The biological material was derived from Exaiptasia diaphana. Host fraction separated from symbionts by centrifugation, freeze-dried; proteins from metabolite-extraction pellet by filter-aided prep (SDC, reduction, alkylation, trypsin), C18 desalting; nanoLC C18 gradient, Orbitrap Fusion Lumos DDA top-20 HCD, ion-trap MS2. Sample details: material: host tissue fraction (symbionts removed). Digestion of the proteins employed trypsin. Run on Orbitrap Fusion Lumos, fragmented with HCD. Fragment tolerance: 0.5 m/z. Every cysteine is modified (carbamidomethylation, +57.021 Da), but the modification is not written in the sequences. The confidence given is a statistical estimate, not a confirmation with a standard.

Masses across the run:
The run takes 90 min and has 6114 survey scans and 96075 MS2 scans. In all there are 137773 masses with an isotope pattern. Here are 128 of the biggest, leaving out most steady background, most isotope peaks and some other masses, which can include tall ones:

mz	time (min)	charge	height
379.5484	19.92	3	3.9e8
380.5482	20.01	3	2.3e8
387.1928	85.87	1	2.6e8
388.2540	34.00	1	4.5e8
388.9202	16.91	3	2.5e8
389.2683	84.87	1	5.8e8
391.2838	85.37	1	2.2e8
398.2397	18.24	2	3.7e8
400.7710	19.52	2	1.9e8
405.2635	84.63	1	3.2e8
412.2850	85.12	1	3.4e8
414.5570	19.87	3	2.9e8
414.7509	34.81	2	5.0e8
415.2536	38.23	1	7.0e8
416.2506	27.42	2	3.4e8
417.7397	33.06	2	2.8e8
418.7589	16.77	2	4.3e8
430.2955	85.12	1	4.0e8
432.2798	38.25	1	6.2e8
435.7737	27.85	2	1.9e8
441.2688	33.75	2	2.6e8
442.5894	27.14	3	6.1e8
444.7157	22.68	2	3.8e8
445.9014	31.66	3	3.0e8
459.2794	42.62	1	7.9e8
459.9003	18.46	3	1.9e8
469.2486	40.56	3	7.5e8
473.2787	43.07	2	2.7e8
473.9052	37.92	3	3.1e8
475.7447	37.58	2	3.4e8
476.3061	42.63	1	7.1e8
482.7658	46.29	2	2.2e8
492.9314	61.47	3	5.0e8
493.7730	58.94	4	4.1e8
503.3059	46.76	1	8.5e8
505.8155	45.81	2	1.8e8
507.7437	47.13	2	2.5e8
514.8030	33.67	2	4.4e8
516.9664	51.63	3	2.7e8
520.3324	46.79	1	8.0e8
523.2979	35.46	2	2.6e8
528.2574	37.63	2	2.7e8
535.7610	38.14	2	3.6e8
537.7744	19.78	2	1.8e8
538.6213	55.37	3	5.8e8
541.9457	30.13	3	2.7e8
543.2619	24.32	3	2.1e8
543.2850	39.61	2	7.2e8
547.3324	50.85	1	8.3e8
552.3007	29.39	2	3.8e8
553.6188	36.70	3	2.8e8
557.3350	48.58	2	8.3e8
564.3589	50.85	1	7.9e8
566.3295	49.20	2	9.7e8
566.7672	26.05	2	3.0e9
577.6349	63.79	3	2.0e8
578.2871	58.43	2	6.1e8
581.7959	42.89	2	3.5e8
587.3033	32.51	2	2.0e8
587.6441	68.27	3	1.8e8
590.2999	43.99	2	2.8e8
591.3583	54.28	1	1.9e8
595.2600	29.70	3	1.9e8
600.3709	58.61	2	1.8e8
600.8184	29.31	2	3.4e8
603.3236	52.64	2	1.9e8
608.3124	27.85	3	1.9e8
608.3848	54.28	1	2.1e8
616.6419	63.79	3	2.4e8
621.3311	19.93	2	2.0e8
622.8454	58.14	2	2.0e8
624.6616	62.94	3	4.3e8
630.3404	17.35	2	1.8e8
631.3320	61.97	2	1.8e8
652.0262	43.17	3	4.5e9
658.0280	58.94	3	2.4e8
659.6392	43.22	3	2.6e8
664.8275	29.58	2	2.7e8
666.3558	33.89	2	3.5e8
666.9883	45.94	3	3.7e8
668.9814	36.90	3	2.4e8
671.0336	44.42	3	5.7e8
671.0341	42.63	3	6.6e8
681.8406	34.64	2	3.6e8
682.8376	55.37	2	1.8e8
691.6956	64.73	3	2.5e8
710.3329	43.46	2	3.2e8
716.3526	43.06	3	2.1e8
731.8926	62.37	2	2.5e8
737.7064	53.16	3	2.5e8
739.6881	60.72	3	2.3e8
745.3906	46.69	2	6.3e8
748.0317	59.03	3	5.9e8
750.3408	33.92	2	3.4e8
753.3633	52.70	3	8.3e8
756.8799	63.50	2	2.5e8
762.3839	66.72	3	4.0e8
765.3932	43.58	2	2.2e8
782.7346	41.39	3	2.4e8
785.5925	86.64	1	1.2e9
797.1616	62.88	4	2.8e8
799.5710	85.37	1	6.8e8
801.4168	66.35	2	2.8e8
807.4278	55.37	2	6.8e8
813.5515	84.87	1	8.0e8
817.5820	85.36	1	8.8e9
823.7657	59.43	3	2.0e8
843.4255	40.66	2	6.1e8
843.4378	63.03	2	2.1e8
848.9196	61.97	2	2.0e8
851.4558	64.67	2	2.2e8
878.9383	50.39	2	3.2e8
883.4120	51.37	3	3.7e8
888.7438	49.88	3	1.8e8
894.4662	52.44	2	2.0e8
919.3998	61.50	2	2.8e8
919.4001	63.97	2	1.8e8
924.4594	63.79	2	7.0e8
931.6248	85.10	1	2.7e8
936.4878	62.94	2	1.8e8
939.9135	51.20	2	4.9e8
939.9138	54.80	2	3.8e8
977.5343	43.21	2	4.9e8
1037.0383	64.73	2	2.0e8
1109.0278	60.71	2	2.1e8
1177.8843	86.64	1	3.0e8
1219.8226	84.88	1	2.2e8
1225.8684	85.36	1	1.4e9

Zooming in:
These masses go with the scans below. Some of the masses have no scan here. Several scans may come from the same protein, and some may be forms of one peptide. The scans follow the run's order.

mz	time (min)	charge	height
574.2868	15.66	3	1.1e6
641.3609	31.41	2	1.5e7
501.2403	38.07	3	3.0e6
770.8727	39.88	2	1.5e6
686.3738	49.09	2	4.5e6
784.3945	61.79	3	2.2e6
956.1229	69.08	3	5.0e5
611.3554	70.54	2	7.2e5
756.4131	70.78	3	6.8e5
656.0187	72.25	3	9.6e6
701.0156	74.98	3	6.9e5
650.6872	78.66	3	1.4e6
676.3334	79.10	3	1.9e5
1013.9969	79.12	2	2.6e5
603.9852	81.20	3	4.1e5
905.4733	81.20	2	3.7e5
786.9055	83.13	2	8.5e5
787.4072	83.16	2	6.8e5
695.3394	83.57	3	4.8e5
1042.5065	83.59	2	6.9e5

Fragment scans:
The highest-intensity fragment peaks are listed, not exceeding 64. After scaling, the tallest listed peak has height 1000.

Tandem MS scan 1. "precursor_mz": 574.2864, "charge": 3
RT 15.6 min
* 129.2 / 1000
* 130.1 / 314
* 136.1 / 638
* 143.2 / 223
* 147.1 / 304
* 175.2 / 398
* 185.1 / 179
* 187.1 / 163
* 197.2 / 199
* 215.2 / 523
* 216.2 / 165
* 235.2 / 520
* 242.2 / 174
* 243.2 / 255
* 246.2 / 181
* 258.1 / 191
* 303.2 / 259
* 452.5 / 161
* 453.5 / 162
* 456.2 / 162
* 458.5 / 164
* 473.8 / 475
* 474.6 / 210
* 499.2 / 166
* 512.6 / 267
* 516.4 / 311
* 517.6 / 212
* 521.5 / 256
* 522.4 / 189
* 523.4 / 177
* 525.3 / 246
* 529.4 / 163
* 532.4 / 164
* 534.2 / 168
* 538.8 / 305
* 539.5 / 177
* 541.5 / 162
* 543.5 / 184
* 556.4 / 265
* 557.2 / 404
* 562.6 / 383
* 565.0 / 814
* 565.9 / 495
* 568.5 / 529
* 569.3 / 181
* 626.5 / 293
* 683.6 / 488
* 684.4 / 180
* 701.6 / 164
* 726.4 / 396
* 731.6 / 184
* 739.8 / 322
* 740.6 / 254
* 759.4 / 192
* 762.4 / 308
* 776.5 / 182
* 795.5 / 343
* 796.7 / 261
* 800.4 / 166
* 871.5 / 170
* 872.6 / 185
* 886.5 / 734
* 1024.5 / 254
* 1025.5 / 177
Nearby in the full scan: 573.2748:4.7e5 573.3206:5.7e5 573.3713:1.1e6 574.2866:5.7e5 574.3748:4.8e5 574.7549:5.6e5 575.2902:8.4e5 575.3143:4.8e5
Ions assigned: 175.2 y1, 215.2 a2, 243.2 b2, 303.2 y2, 456.2 y11 3+, 512.6 y8 2+, 516.4 b13 3+, 562.6 y9 2+, 568.5 p-H2O 3+, 626.5 y10 2+, 683.6 y11 2+, 739.8 y12 2+, 795.5 y6, 1024.5 y8, 1025.5 y8 isotope
Sequence: EIINKVTQGCCDKR
Reliability: 0.99

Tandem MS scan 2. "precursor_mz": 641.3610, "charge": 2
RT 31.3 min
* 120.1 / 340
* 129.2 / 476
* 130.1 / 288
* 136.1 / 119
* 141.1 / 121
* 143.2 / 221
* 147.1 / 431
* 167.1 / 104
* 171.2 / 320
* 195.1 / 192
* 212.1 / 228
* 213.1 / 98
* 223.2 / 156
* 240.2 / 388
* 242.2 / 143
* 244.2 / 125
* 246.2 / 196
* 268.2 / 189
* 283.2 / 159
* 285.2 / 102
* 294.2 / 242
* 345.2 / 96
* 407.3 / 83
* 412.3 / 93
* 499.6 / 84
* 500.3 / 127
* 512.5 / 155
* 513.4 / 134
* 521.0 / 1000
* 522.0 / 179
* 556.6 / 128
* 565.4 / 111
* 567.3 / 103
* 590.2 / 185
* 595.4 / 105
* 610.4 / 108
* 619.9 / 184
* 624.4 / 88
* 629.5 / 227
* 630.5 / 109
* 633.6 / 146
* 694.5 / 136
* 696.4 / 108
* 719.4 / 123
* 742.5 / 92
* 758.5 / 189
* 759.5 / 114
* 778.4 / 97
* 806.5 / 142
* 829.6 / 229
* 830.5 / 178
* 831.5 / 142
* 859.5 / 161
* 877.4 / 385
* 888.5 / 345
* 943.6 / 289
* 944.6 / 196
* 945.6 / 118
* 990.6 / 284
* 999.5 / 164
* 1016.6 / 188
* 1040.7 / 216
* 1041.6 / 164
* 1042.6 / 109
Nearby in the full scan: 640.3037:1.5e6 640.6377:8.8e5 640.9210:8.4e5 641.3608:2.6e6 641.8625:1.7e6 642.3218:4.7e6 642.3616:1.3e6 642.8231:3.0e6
Ions assigned: 129.2 y1-H2O, 143.2 a2, 147.1 y1, 171.2 b2, 242.2 b3, 246.2 y2, 345.2 y3, 521.0 y10 2+, 556.6 y11 2+, 629.5 y6, 630.5 y6 isotope, 758.5 y7, 759.5 y7 isotope, 806.5 b9-H2O, 829.6 y8, 943.6 y9, 944.6 y9 isotope, 1040.7 y10, 1041.6 y10 isotope
Sequence: LGAPNAEGNIVVK
Reliability: 0.99

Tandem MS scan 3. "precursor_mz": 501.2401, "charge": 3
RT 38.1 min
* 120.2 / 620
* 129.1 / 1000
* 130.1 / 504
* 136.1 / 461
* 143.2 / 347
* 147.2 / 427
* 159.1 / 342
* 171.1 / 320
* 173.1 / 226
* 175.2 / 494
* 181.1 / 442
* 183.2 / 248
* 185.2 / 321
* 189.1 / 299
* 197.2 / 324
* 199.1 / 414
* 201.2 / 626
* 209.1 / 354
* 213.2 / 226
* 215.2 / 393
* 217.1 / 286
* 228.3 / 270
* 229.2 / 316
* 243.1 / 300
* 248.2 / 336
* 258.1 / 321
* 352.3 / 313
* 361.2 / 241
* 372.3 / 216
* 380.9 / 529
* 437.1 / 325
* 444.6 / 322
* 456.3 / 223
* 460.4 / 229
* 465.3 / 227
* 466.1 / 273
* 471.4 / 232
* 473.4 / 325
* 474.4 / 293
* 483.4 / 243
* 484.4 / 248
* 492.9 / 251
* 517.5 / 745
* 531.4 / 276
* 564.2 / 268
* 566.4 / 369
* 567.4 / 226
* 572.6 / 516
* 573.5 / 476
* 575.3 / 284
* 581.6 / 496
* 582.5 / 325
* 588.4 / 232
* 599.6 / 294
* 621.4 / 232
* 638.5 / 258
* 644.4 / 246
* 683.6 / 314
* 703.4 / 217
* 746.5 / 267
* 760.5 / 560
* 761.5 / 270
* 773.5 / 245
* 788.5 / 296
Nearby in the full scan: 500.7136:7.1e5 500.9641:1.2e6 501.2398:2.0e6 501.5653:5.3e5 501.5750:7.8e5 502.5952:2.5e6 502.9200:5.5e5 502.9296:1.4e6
Ions assigned: 136.1 immonium Y, 159.1 immonium W, 175.2 y1, 199.1 a2, 380.9 y6 2+, 437.1 y3, 517.5 y8 2+, 566.4 y4, 638.5 y10 2+, 703.4 y5, 760.5 y6, 761.5 y6 isotope
Sequence: EPLESWGHEYVR
Reliability: 0.99

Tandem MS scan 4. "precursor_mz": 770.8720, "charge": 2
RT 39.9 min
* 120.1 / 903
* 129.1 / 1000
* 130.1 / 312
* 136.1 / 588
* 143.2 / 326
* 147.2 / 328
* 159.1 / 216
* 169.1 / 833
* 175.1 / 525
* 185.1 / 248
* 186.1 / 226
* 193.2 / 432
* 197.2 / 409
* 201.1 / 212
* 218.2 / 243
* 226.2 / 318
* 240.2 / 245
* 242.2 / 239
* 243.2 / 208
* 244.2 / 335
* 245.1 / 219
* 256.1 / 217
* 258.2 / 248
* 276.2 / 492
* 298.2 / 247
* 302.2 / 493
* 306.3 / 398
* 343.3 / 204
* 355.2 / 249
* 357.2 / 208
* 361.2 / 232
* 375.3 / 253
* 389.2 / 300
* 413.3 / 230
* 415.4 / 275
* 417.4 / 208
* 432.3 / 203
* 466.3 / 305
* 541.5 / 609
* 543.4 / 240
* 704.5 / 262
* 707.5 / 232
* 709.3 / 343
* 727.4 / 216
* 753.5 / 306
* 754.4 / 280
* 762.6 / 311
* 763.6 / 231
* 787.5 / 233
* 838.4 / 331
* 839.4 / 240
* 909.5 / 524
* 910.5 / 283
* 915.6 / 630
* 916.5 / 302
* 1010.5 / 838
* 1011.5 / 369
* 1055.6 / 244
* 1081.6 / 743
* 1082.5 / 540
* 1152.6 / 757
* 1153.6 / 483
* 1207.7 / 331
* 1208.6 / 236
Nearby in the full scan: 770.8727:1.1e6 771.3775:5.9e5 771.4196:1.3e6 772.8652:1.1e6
Ions assigned: 120.1 immonium F, 129.1 b2, 136.1 immonium Y, 175.1 y1, 258.2 b3-H2O, 276.2 b3, 361.2 a4, 389.2 b4, 432.3 a5, 466.3 y4, 541.5 y10 2+, 709.3 y6, 838.4 y7, 909.5 y8, 910.5 y8 isotope, 1010.5 y9, 1011.5 y9 isotope, 1081.6 y10, 1082.5 y10 isotope, 1152.6 y11, 1153.6 y11 isotope
Sequence: AGFLAATAENEGYAR
Reliability: 0.99

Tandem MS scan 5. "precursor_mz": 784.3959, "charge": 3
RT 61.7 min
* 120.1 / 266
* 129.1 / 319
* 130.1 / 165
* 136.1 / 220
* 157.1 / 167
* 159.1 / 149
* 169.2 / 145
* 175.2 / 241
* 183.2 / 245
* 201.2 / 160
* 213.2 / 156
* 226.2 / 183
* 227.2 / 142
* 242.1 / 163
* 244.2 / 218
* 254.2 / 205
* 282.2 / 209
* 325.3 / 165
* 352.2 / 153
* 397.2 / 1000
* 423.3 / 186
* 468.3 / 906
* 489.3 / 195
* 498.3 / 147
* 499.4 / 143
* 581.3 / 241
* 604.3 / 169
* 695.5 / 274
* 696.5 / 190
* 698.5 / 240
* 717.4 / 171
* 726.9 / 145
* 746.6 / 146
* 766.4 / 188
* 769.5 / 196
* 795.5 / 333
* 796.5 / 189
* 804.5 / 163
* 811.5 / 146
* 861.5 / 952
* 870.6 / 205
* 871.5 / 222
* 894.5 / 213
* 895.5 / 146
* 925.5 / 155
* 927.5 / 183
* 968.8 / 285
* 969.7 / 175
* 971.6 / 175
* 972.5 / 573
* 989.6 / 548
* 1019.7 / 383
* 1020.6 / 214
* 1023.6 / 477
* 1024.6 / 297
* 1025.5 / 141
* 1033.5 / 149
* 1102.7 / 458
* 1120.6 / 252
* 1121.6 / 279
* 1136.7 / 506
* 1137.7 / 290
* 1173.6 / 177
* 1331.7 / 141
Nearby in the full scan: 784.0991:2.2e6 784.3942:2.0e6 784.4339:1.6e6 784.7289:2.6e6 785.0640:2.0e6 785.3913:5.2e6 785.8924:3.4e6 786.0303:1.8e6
Ions assigned: 120.1 immonium F, 129.1 a2, 157.1 b2, 175.2 y1, 226.2 b3-H2O, 244.2 b3, 498.3 y12 3+, 746.6 y12 2+, 795.5 y6, 796.5 y6 isotope, 894.5 y7, 895.5 y7 isotope, 925.5 y15 2+, 968.8 y16 2+, 1023.6 y8, 1024.6 y8 isotope, 1102.7 b11, 1136.7 y9, 1137.7 y9 isotope
Sequence: VGSATSDIEQNIIEVSEFEKR
Reliability: 0.99

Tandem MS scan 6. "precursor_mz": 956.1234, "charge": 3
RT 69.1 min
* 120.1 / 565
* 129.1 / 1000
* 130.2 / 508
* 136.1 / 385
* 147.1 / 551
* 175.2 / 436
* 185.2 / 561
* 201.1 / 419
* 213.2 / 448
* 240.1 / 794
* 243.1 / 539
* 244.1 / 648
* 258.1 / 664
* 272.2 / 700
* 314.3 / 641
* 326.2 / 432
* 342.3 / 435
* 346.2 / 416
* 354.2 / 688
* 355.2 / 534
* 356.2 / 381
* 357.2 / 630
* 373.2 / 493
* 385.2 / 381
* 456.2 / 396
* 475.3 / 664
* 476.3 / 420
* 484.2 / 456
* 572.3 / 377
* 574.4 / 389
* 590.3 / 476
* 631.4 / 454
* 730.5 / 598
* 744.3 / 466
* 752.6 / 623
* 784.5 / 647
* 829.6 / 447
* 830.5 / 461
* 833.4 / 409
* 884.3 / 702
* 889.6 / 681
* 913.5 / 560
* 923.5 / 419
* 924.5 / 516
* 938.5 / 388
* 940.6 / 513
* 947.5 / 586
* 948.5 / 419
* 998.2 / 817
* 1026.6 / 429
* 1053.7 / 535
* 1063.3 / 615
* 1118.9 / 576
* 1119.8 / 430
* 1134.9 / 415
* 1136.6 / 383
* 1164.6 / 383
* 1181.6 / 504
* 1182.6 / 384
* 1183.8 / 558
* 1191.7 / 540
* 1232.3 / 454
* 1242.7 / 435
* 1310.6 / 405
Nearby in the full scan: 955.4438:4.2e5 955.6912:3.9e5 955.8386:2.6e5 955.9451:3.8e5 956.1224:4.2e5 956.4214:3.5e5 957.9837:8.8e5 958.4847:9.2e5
Ions assigned: 129.1 y1-H2O, 147.1 y1, 258.1 b2, 346.2 y3, 475.3 y4, 574.4 y5, 833.4 y14 2+, 884.3 y15 2+, 913.5 y23 3+, 924.5 y8, 940.6 y16 2+, 998.2 y17 2+, 1053.7 y9, 1181.6 y10, 1182.6 y10 isotope, 1183.8 y20 2+, 1310.6 y11
Sequence: EQNEELEDITELLEQEHNVVEAQK
Reliability: 0.99

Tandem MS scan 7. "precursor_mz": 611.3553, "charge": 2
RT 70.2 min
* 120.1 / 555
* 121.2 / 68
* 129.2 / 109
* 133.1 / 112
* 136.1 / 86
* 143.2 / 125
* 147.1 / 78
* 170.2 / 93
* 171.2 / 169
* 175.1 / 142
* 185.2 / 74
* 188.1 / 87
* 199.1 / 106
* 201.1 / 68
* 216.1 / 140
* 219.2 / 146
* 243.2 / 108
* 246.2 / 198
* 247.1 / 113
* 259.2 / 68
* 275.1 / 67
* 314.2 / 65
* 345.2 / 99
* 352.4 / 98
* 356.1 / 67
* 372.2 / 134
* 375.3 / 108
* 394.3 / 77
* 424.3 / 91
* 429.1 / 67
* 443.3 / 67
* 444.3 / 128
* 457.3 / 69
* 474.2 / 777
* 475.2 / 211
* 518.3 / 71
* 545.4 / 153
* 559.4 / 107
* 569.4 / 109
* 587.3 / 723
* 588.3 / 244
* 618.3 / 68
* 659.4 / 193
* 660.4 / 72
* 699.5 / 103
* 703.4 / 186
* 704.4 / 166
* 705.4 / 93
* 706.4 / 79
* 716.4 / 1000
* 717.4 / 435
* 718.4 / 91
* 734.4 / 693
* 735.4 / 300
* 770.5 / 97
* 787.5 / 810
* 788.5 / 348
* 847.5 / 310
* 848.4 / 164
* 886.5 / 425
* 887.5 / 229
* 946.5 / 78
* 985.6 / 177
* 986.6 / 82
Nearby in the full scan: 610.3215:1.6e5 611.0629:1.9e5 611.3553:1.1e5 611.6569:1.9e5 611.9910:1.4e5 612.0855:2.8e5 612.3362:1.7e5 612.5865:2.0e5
Ions assigned: no ion series assigned
Sequence: unknown

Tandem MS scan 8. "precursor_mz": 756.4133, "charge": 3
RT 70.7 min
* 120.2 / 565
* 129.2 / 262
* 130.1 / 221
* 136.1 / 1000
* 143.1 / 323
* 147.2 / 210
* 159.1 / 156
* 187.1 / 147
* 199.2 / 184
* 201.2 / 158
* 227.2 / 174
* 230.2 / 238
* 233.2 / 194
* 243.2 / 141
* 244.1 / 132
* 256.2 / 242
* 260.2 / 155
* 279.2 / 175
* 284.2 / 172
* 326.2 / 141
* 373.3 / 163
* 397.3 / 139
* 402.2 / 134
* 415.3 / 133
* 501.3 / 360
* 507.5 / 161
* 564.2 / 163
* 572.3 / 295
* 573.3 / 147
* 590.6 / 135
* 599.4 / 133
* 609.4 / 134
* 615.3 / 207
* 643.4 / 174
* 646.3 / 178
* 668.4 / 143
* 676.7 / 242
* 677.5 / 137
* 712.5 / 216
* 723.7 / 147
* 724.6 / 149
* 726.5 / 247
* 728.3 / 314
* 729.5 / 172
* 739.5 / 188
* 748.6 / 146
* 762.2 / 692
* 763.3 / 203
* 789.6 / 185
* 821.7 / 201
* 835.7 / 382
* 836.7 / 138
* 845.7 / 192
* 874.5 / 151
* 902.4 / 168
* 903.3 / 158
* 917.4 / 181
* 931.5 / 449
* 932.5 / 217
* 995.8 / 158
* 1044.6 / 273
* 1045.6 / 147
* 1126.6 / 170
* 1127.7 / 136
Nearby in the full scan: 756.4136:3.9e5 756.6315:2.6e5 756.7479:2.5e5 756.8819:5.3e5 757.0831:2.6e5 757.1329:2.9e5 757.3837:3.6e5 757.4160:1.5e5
Ions assigned: 129.2 y1-H2O, 136.1 immonium Y, 147.2 y1, 243.2 y2-NH3, 260.2 y2, 279.2 b2, 373.3 y3, 590.6 y10 2+, 599.4 y5, 668.4 y12 2+, 728.3 b13 2+, 845.7 y15 2+, 902.4 y16 2+
Sequence: YDGELLLQGVHDNVDIILLK
Reliability: 0.99

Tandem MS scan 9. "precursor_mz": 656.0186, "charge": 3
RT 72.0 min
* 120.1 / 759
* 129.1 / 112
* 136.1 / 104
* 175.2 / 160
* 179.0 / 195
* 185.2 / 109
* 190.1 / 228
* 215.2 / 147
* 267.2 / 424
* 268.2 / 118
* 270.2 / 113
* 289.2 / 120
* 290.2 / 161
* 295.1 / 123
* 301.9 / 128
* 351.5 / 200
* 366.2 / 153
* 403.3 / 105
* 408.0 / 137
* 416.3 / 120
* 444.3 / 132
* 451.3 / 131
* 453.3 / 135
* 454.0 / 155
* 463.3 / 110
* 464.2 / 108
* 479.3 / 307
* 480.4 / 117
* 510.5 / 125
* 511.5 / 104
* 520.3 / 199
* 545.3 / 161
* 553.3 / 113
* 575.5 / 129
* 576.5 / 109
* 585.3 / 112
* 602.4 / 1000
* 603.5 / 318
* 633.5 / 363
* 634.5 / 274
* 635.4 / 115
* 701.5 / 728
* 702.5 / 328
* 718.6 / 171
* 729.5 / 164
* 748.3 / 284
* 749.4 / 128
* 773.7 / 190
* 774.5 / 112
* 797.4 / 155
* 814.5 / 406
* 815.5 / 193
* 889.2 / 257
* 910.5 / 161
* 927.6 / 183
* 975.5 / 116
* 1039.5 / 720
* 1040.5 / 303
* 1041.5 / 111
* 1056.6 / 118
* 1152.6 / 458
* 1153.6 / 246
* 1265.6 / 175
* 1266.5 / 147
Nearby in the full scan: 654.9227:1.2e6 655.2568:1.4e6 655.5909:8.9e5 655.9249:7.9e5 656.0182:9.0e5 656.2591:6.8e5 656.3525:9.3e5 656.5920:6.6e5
Ions assigned: 175.2 y1, 190.1 b1, 301.9 y5 2+, 351.5 y6 2+, 403.3 b3, 408.0 y7 2+, 416.3 y3, 479.3 y12 3+, 545.3 y4, 585.3 y5-NH3 or y10 2+, 602.4 y5, 603.5 y5 isotope, 633.5 b10 2+, 701.5 y6, 702.5 y6 isotope, 718.6 y12 2+, 797.4 b6, 814.5 y7, 815.5 y7 isotope, 889.2 y15 2+, 910.5 b7, 927.6 y8, 1039.5 b8, 1040.5 b8 isotope, 1056.6 y9, 1152.6 b9, 1153.6 b9 isotope, 1265.6 b10, 1266.5 b10 isotope
Sequence: [+42.0106]-M[+15.9949]NVQHEIELLVGELKR
Reliability: 0.98

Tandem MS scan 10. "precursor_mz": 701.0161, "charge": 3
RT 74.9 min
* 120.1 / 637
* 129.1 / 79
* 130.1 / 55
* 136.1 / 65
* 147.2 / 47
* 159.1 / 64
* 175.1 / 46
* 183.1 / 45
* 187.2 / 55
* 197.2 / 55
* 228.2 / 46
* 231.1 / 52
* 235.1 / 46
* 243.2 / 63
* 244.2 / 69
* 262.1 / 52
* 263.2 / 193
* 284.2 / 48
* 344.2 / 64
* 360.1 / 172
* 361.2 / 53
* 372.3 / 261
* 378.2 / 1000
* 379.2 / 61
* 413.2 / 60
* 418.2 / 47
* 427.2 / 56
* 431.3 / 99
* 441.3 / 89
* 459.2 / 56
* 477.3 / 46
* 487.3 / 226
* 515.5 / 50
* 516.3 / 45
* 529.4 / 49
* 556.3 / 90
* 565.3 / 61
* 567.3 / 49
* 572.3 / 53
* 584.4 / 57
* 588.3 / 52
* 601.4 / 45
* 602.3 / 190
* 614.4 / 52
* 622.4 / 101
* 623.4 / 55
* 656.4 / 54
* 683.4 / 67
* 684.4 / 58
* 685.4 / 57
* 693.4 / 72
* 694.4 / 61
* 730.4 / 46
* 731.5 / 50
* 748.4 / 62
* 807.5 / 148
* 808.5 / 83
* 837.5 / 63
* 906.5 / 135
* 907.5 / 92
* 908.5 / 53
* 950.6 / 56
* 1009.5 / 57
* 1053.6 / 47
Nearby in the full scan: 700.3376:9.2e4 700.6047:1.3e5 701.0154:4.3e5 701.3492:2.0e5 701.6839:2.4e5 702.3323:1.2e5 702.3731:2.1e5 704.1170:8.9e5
Ions assigned: 120.1 immonium F, 129.1 y1-H2O, 147.2 y1, 243.2 b2, 244.2 y2-H2O, 262.1 y2, 344.2 y3-NH3, 418.2 y4, 427.2 b4, 565.3 y5, 584.4 b6-NH3, 601.4 b6, 622.4 y6, 693.4 y7, 730.4 b7-H2O, 748.4 b7, 807.5 y8, 808.5 y8 isotope, 906.5 y9, 907.5 y9 isotope, 1053.6 y10
Sequence: QNLASSFVNSFVNAGFGVDK
Reliability: 0.99

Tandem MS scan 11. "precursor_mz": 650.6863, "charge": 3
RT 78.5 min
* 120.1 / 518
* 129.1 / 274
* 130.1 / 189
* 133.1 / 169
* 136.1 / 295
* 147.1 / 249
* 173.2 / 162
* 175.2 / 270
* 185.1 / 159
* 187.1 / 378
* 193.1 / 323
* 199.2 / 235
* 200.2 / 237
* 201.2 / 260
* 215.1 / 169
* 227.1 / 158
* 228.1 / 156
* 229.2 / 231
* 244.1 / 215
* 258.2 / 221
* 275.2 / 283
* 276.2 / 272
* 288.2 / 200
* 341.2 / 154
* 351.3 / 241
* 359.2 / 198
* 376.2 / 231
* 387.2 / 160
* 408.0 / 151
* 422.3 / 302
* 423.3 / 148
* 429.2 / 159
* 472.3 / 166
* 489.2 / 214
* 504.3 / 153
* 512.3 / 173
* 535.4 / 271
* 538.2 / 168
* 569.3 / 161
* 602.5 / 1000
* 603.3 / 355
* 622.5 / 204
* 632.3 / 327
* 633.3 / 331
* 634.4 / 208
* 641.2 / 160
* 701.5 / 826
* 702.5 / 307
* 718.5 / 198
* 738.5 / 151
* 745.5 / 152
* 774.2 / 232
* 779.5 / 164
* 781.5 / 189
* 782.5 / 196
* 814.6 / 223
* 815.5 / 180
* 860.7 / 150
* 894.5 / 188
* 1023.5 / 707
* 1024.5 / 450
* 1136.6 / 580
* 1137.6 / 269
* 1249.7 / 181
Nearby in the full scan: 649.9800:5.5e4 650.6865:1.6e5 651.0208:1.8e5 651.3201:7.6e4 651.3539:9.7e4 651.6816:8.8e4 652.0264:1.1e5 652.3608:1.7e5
Relative to scan 9, the neutral mass is about 16.00 Da lighter. Shared peaks include that scan's y1, y5, y6, y6 2+, y7, y7 2+ and y12 2+. Moved by the same mass: scan 9's b3 to 387.2, b6 to 781.5, b7 to 894.5, b8 to 1023.5, b9 to 1136.6.
Ions assigned: 175.2 y1, 288.2 b2, 351.3 y6 2+, 359.2 a3, 387.2 b3, 408.0 y7 2+, 512.3 b8 2+, 602.5 y5, 603.3 y5 isotope, 701.5 y6, 702.5 y6 isotope, 718.5 y12 2+, 781.5 b6, 782.5 y13 2+, 814.6 y7, 894.5 b7, 1023.5 b8, 1024.5 b8 isotope, 1136.6 b9, 1137.6 b9 isotope, 1249.7 b10
Sequence: [+42.0106]-MNVQHEIELLVGELKR
Reliability: 0.99

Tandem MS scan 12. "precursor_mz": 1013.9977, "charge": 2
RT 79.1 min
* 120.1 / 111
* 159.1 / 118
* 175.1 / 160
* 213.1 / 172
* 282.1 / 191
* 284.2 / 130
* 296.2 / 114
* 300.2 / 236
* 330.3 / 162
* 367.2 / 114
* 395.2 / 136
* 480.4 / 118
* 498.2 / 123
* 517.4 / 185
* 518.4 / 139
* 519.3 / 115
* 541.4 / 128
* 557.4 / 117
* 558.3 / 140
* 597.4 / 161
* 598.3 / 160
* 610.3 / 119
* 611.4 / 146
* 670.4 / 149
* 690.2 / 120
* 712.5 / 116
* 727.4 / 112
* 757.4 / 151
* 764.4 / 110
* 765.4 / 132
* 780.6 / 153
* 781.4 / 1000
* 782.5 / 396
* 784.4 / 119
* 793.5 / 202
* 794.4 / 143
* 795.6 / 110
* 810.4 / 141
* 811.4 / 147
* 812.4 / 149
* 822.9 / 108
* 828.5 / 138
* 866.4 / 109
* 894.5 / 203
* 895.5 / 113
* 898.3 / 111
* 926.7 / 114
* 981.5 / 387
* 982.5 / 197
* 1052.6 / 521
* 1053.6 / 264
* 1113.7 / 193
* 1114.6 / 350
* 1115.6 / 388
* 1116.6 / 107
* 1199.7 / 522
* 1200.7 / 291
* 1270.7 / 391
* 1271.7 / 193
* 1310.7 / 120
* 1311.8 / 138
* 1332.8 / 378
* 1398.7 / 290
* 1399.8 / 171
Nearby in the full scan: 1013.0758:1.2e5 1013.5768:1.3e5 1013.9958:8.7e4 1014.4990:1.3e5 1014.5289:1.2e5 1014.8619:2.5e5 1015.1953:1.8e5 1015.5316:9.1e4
Ions assigned: 120.1 immonium F, 175.1 y1, 296.2 b3-H2O, 480.4 y4, 498.2 b5-H2O, 611.4 b6-H2O, 757.4 b7, 764.4 y7-NH3, 781.4 y7, 782.5 y7 isotope, 810.4 b8-H2O, 811.4 b8-NH3, 828.5 b8, 894.5 y8, 895.5 y8 isotope, 981.5 y9, 982.5 y9 isotope, 1052.6 y10, 1053.6 y10 isotope, 1115.6 b11-H2O, 1116.6 b11-H2O isotope, 1199.7 y11, 1200.7 y11 isotope, 1270.7 y12, 1271.7 y12 isotope, 1398.7 y13, 1399.8 y13 isotope
Sequence: DTPDSIQAFASIPFGFGTR
Reliability: 0.99

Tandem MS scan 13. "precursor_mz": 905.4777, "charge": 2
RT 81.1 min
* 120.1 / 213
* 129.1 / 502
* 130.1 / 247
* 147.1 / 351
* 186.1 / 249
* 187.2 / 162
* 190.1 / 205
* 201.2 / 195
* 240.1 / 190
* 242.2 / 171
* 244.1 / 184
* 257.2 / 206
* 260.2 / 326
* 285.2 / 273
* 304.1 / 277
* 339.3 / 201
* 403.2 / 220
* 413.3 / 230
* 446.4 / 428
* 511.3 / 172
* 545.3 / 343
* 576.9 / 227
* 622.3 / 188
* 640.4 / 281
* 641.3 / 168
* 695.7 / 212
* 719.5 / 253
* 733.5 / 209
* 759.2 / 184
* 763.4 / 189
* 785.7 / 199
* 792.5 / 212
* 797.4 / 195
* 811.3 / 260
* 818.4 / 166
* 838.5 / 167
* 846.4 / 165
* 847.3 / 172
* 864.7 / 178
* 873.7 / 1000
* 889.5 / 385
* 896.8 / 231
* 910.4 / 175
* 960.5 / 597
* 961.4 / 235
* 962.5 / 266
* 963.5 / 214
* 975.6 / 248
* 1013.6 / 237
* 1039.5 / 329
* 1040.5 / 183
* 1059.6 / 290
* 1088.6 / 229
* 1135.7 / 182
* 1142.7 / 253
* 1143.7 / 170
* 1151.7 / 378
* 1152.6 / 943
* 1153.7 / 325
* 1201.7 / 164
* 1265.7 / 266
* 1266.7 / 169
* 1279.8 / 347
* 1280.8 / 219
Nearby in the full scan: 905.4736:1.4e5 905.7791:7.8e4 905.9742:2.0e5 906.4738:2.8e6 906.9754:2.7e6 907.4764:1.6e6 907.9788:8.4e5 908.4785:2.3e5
Compared with scan 9, the neutral mass is about 156.09 Da lighter. Recurring here: scan 9's b1, b3, b6, b7, b8, b9 and b10. Moved by the same mass: that scan's y3 to 260.2 (y2 here), y5 to 446.4 (y4 here), y6 to 545.3 (y5 here).
Ions assigned: 129.1 y1-H2O, 147.1 y1, 190.1 b1, 242.2 y2-H2O, 260.2 y2, 304.1 b2, 403.2 b3, 446.4 y4, 545.3 y5, 576.9 b9 2+, 797.4 b6, 910.4 b7, 1013.6 y9, 1039.5 b8, 1040.5 b8 isotope, 1142.7 y10, 1143.7 y10 isotope, 1152.6 b9, 1153.7 b9 isotope, 1265.7 b10, 1266.7 b10 isotope, 1279.8 y11, 1280.8 y11 isotope
Sequence: [+42.0106]-M[+15.9949]NVQHEIELLVGELK
Reliability: 0.99

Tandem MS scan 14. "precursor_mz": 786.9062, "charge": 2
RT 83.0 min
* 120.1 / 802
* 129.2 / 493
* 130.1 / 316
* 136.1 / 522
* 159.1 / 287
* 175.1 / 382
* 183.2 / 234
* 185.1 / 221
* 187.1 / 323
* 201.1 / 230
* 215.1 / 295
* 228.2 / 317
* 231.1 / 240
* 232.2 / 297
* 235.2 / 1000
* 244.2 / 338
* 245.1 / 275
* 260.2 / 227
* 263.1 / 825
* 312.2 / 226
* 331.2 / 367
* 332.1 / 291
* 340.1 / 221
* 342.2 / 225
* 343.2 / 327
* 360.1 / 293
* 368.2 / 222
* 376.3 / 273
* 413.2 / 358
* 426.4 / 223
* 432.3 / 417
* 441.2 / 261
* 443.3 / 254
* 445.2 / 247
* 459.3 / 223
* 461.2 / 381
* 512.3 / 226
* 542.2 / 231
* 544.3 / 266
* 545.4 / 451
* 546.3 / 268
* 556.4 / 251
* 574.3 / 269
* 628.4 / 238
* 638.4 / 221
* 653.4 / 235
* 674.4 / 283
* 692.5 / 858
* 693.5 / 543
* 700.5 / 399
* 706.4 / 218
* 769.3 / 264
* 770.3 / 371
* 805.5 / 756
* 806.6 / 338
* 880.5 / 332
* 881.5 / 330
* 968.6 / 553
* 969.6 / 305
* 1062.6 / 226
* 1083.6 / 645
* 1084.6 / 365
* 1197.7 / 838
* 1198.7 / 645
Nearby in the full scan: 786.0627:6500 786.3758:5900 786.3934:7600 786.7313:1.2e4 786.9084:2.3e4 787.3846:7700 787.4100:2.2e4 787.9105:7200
Ions assigned: 120.1 immonium F, 136.1 immonium Y, 175.1 y1, 215.1 y2-NH3, 232.2 y2, 235.2 a2, 263.1 b2, 331.2 y3, 376.3 b3, 432.3 y4, 545.4 y5, 674.4 y6-H2O, 692.5 y6, 805.5 y7, 806.6 y7 isotope, 968.6 y8, 969.6 y8 isotope, 1083.6 y9, 1084.6 y9 isotope, 1197.7 y10, 1198.7 y10 isotope
Sequence: DFLNDYLFLTVGR
Reliability: 0.99

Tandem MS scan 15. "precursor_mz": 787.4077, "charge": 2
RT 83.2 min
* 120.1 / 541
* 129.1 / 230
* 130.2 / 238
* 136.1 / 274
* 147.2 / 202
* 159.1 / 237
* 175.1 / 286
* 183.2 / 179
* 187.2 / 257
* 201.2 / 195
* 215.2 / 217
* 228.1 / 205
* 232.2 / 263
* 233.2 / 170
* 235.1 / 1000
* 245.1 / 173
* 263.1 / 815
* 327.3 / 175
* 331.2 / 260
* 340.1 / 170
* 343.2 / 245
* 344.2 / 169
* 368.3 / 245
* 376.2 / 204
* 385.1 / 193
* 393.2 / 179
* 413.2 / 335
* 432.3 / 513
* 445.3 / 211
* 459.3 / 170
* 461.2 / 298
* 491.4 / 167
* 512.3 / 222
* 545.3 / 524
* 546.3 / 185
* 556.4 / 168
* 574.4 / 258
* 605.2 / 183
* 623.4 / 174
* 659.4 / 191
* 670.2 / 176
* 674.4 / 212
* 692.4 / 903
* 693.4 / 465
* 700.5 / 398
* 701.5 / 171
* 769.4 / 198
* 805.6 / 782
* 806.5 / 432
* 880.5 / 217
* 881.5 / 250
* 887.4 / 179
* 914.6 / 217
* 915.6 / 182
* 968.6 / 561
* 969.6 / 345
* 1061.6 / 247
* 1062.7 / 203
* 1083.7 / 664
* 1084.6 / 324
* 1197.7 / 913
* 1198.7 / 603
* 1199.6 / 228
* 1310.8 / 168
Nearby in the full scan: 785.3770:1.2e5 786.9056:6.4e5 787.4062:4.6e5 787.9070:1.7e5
Ions assigned: 120.1 immonium F, 136.1 immonium Y, 175.1 y1, 215.2 y2-NH3, 232.2 y2, 235.1 a2, 245.1 b2-H2O, 263.1 b2, 331.2 y3, 376.2 b3, 432.3 y4, 545.3 y5, 546.3 y5 isotope, 605.2 b5, 674.4 y6-H2O, 692.4 y6, 693.4 y6 isotope, 805.6 y7, 806.5 y7 isotope, 881.5 b7, 968.6 y8, 969.6 y8 isotope, 1083.7 y9, 1084.6 y9 isotope, 1197.7 y10, 1198.7 y10 isotope, 1310.8 y11
Sequence: DFLNDYLFLTVGR with an M+1 precursor
Reliability: 0.99

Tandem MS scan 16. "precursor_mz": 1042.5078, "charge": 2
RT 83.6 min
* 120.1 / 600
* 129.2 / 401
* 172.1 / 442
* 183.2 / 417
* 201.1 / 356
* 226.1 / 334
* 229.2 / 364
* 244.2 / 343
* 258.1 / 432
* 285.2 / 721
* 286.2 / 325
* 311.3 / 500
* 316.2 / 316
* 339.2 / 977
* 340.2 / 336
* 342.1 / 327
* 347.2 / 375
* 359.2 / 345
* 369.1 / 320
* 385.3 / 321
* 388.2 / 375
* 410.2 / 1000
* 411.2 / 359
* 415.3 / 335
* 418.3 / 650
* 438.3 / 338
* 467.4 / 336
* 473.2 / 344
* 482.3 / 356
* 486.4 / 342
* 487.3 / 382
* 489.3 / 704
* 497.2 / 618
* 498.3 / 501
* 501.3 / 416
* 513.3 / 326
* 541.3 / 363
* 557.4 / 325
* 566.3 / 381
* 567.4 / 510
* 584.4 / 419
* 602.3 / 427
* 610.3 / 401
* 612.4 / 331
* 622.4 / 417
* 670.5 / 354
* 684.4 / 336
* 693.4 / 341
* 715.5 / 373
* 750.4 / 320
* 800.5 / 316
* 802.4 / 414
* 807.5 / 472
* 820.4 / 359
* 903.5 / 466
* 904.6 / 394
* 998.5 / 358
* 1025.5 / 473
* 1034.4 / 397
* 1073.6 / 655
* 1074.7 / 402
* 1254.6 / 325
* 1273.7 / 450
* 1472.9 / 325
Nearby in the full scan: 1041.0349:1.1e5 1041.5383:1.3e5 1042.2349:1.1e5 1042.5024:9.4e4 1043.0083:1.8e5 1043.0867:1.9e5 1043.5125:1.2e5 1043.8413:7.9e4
Relative to scan 10, this peptide measures about 17.03 Da lighter. Shared peaks include scan 10's y4, y6, y7 and y8. Moved by the same mass: scan 10's b2 to 226.1, b4 to 410.2, b6 to 584.4.
Ions assigned: 120.1 immonium F, 226.1 b2, 311.3 a3, 339.2 b3, 410.2 b4, 411.2 b4 isotope, 418.3 y4, 497.2 b5, 566.3 b6-H2O, 584.4 b6, 622.4 y6, 693.4 y7, 807.5 y8, 1254.6 y12
Sequence: [-17.0265]-QNLASSFVNSFVNAGFGVDK
Reliability: 0.99

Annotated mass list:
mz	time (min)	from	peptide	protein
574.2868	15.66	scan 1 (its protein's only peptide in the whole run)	EIINKVTQGCCDKR	Galaxin-like repeats domain-containing protein (A0A913Y8H2) (rests on one peptide)
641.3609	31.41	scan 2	LGAPNAEGNIVVK	Costars domain-containing protein (A0A913WY05)
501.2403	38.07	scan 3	EPLESWGHEYVR	26S proteasome non-ATPase regulatory subunit 2 (A0A913XVU8)
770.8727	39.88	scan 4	AGFLAATAENEGYAR	Uncharacterized protein (A0A913X2G9)
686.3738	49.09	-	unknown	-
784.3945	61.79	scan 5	VGSATSDIEQNIIEVSEFEKR	RNA helicase (A0A913YGD1)
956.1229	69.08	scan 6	EQNEELEDITELLEQEHNVVEAQK	Uncharacterized protein (A0A913X2G9)
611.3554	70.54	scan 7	unknown	-
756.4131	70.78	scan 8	YDGELLLQGVHDNVDIILLK	Costars domain-containing protein (A0A913WY05)
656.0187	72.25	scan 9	[+42.0106]-M[+15.9949]NVQHEIELLVGELKR	Costars domain-containing protein (A0A913WY05)
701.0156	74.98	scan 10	QNLASSFVNSFVNAGFGVDK	26S proteasome non-ATPase regulatory subunit 2 (A0A913XVU8)
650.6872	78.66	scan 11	[+42.0106]-MNVQHEIELLVGELKR	Costars domain-containing protein (A0A913WY05)
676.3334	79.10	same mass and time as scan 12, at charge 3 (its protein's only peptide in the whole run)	DTPDSIQAFASIPFGFGTR	Cholesterol side-chain cleavage enzyme, mitochondrial (A0A913XFB6) (rests on one peptide)
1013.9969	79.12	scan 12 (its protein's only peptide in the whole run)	DTPDSIQAFASIPFGFGTR	Cholesterol side-chain cleavage enzyme, mitochondrial (A0A913XFB6) (rests on one peptide)
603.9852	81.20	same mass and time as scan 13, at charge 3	[+42.0106]-M[+15.9949]NVQHEIELLVGELK	Costars domain-containing protein (A0A913WY05)
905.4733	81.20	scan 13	[+42.0106]-M[+15.9949]NVQHEIELLVGELK	Costars domain-containing protein (A0A913WY05)
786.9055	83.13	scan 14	DFLNDYLFLTVGR	RNA helicase (A0A913YGD1)
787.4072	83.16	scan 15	DFLNDYLFLTVGR with an M+1 precursor	RNA helicase (A0A913YGD1)
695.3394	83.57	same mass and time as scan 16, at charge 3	[-17.0265]-QNLASSFVNSFVNAGFGVDK	26S proteasome non-ATPase regulatory subunit 2 (A0A913XVU8)
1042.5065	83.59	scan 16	[-17.0265]-QNLASSFVNSFVNAGFGVDK	26S proteasome non-ATPase regulatory subunit 2 (A0A913XVU8)

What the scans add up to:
- Scans 2, 8, 9, 11 and 13: 4 peptides of Costars domain-containing protein (A0A913WY05). These scans cover residues 1-29 and 61-80 of its 82 residues.
- Scans 3, 10 and 16: 2 peptides of 26S proteasome non-ATPase regulatory subunit 2 (A0A913XVU8). These scans cover residues 136-147 and 359-378 of its 903 residues.
- Scans 4 and 6: 2 peptides of Uncharacterized protein (A0A913X2G9). These scans cover residues 313-327 and 2450-2473 of its 2715 residues.
- Scans 5, 14 and 15: 2 peptides of RNA helicase (A0A913YGD1). These scans cover residues 534-567 of its 611 residues.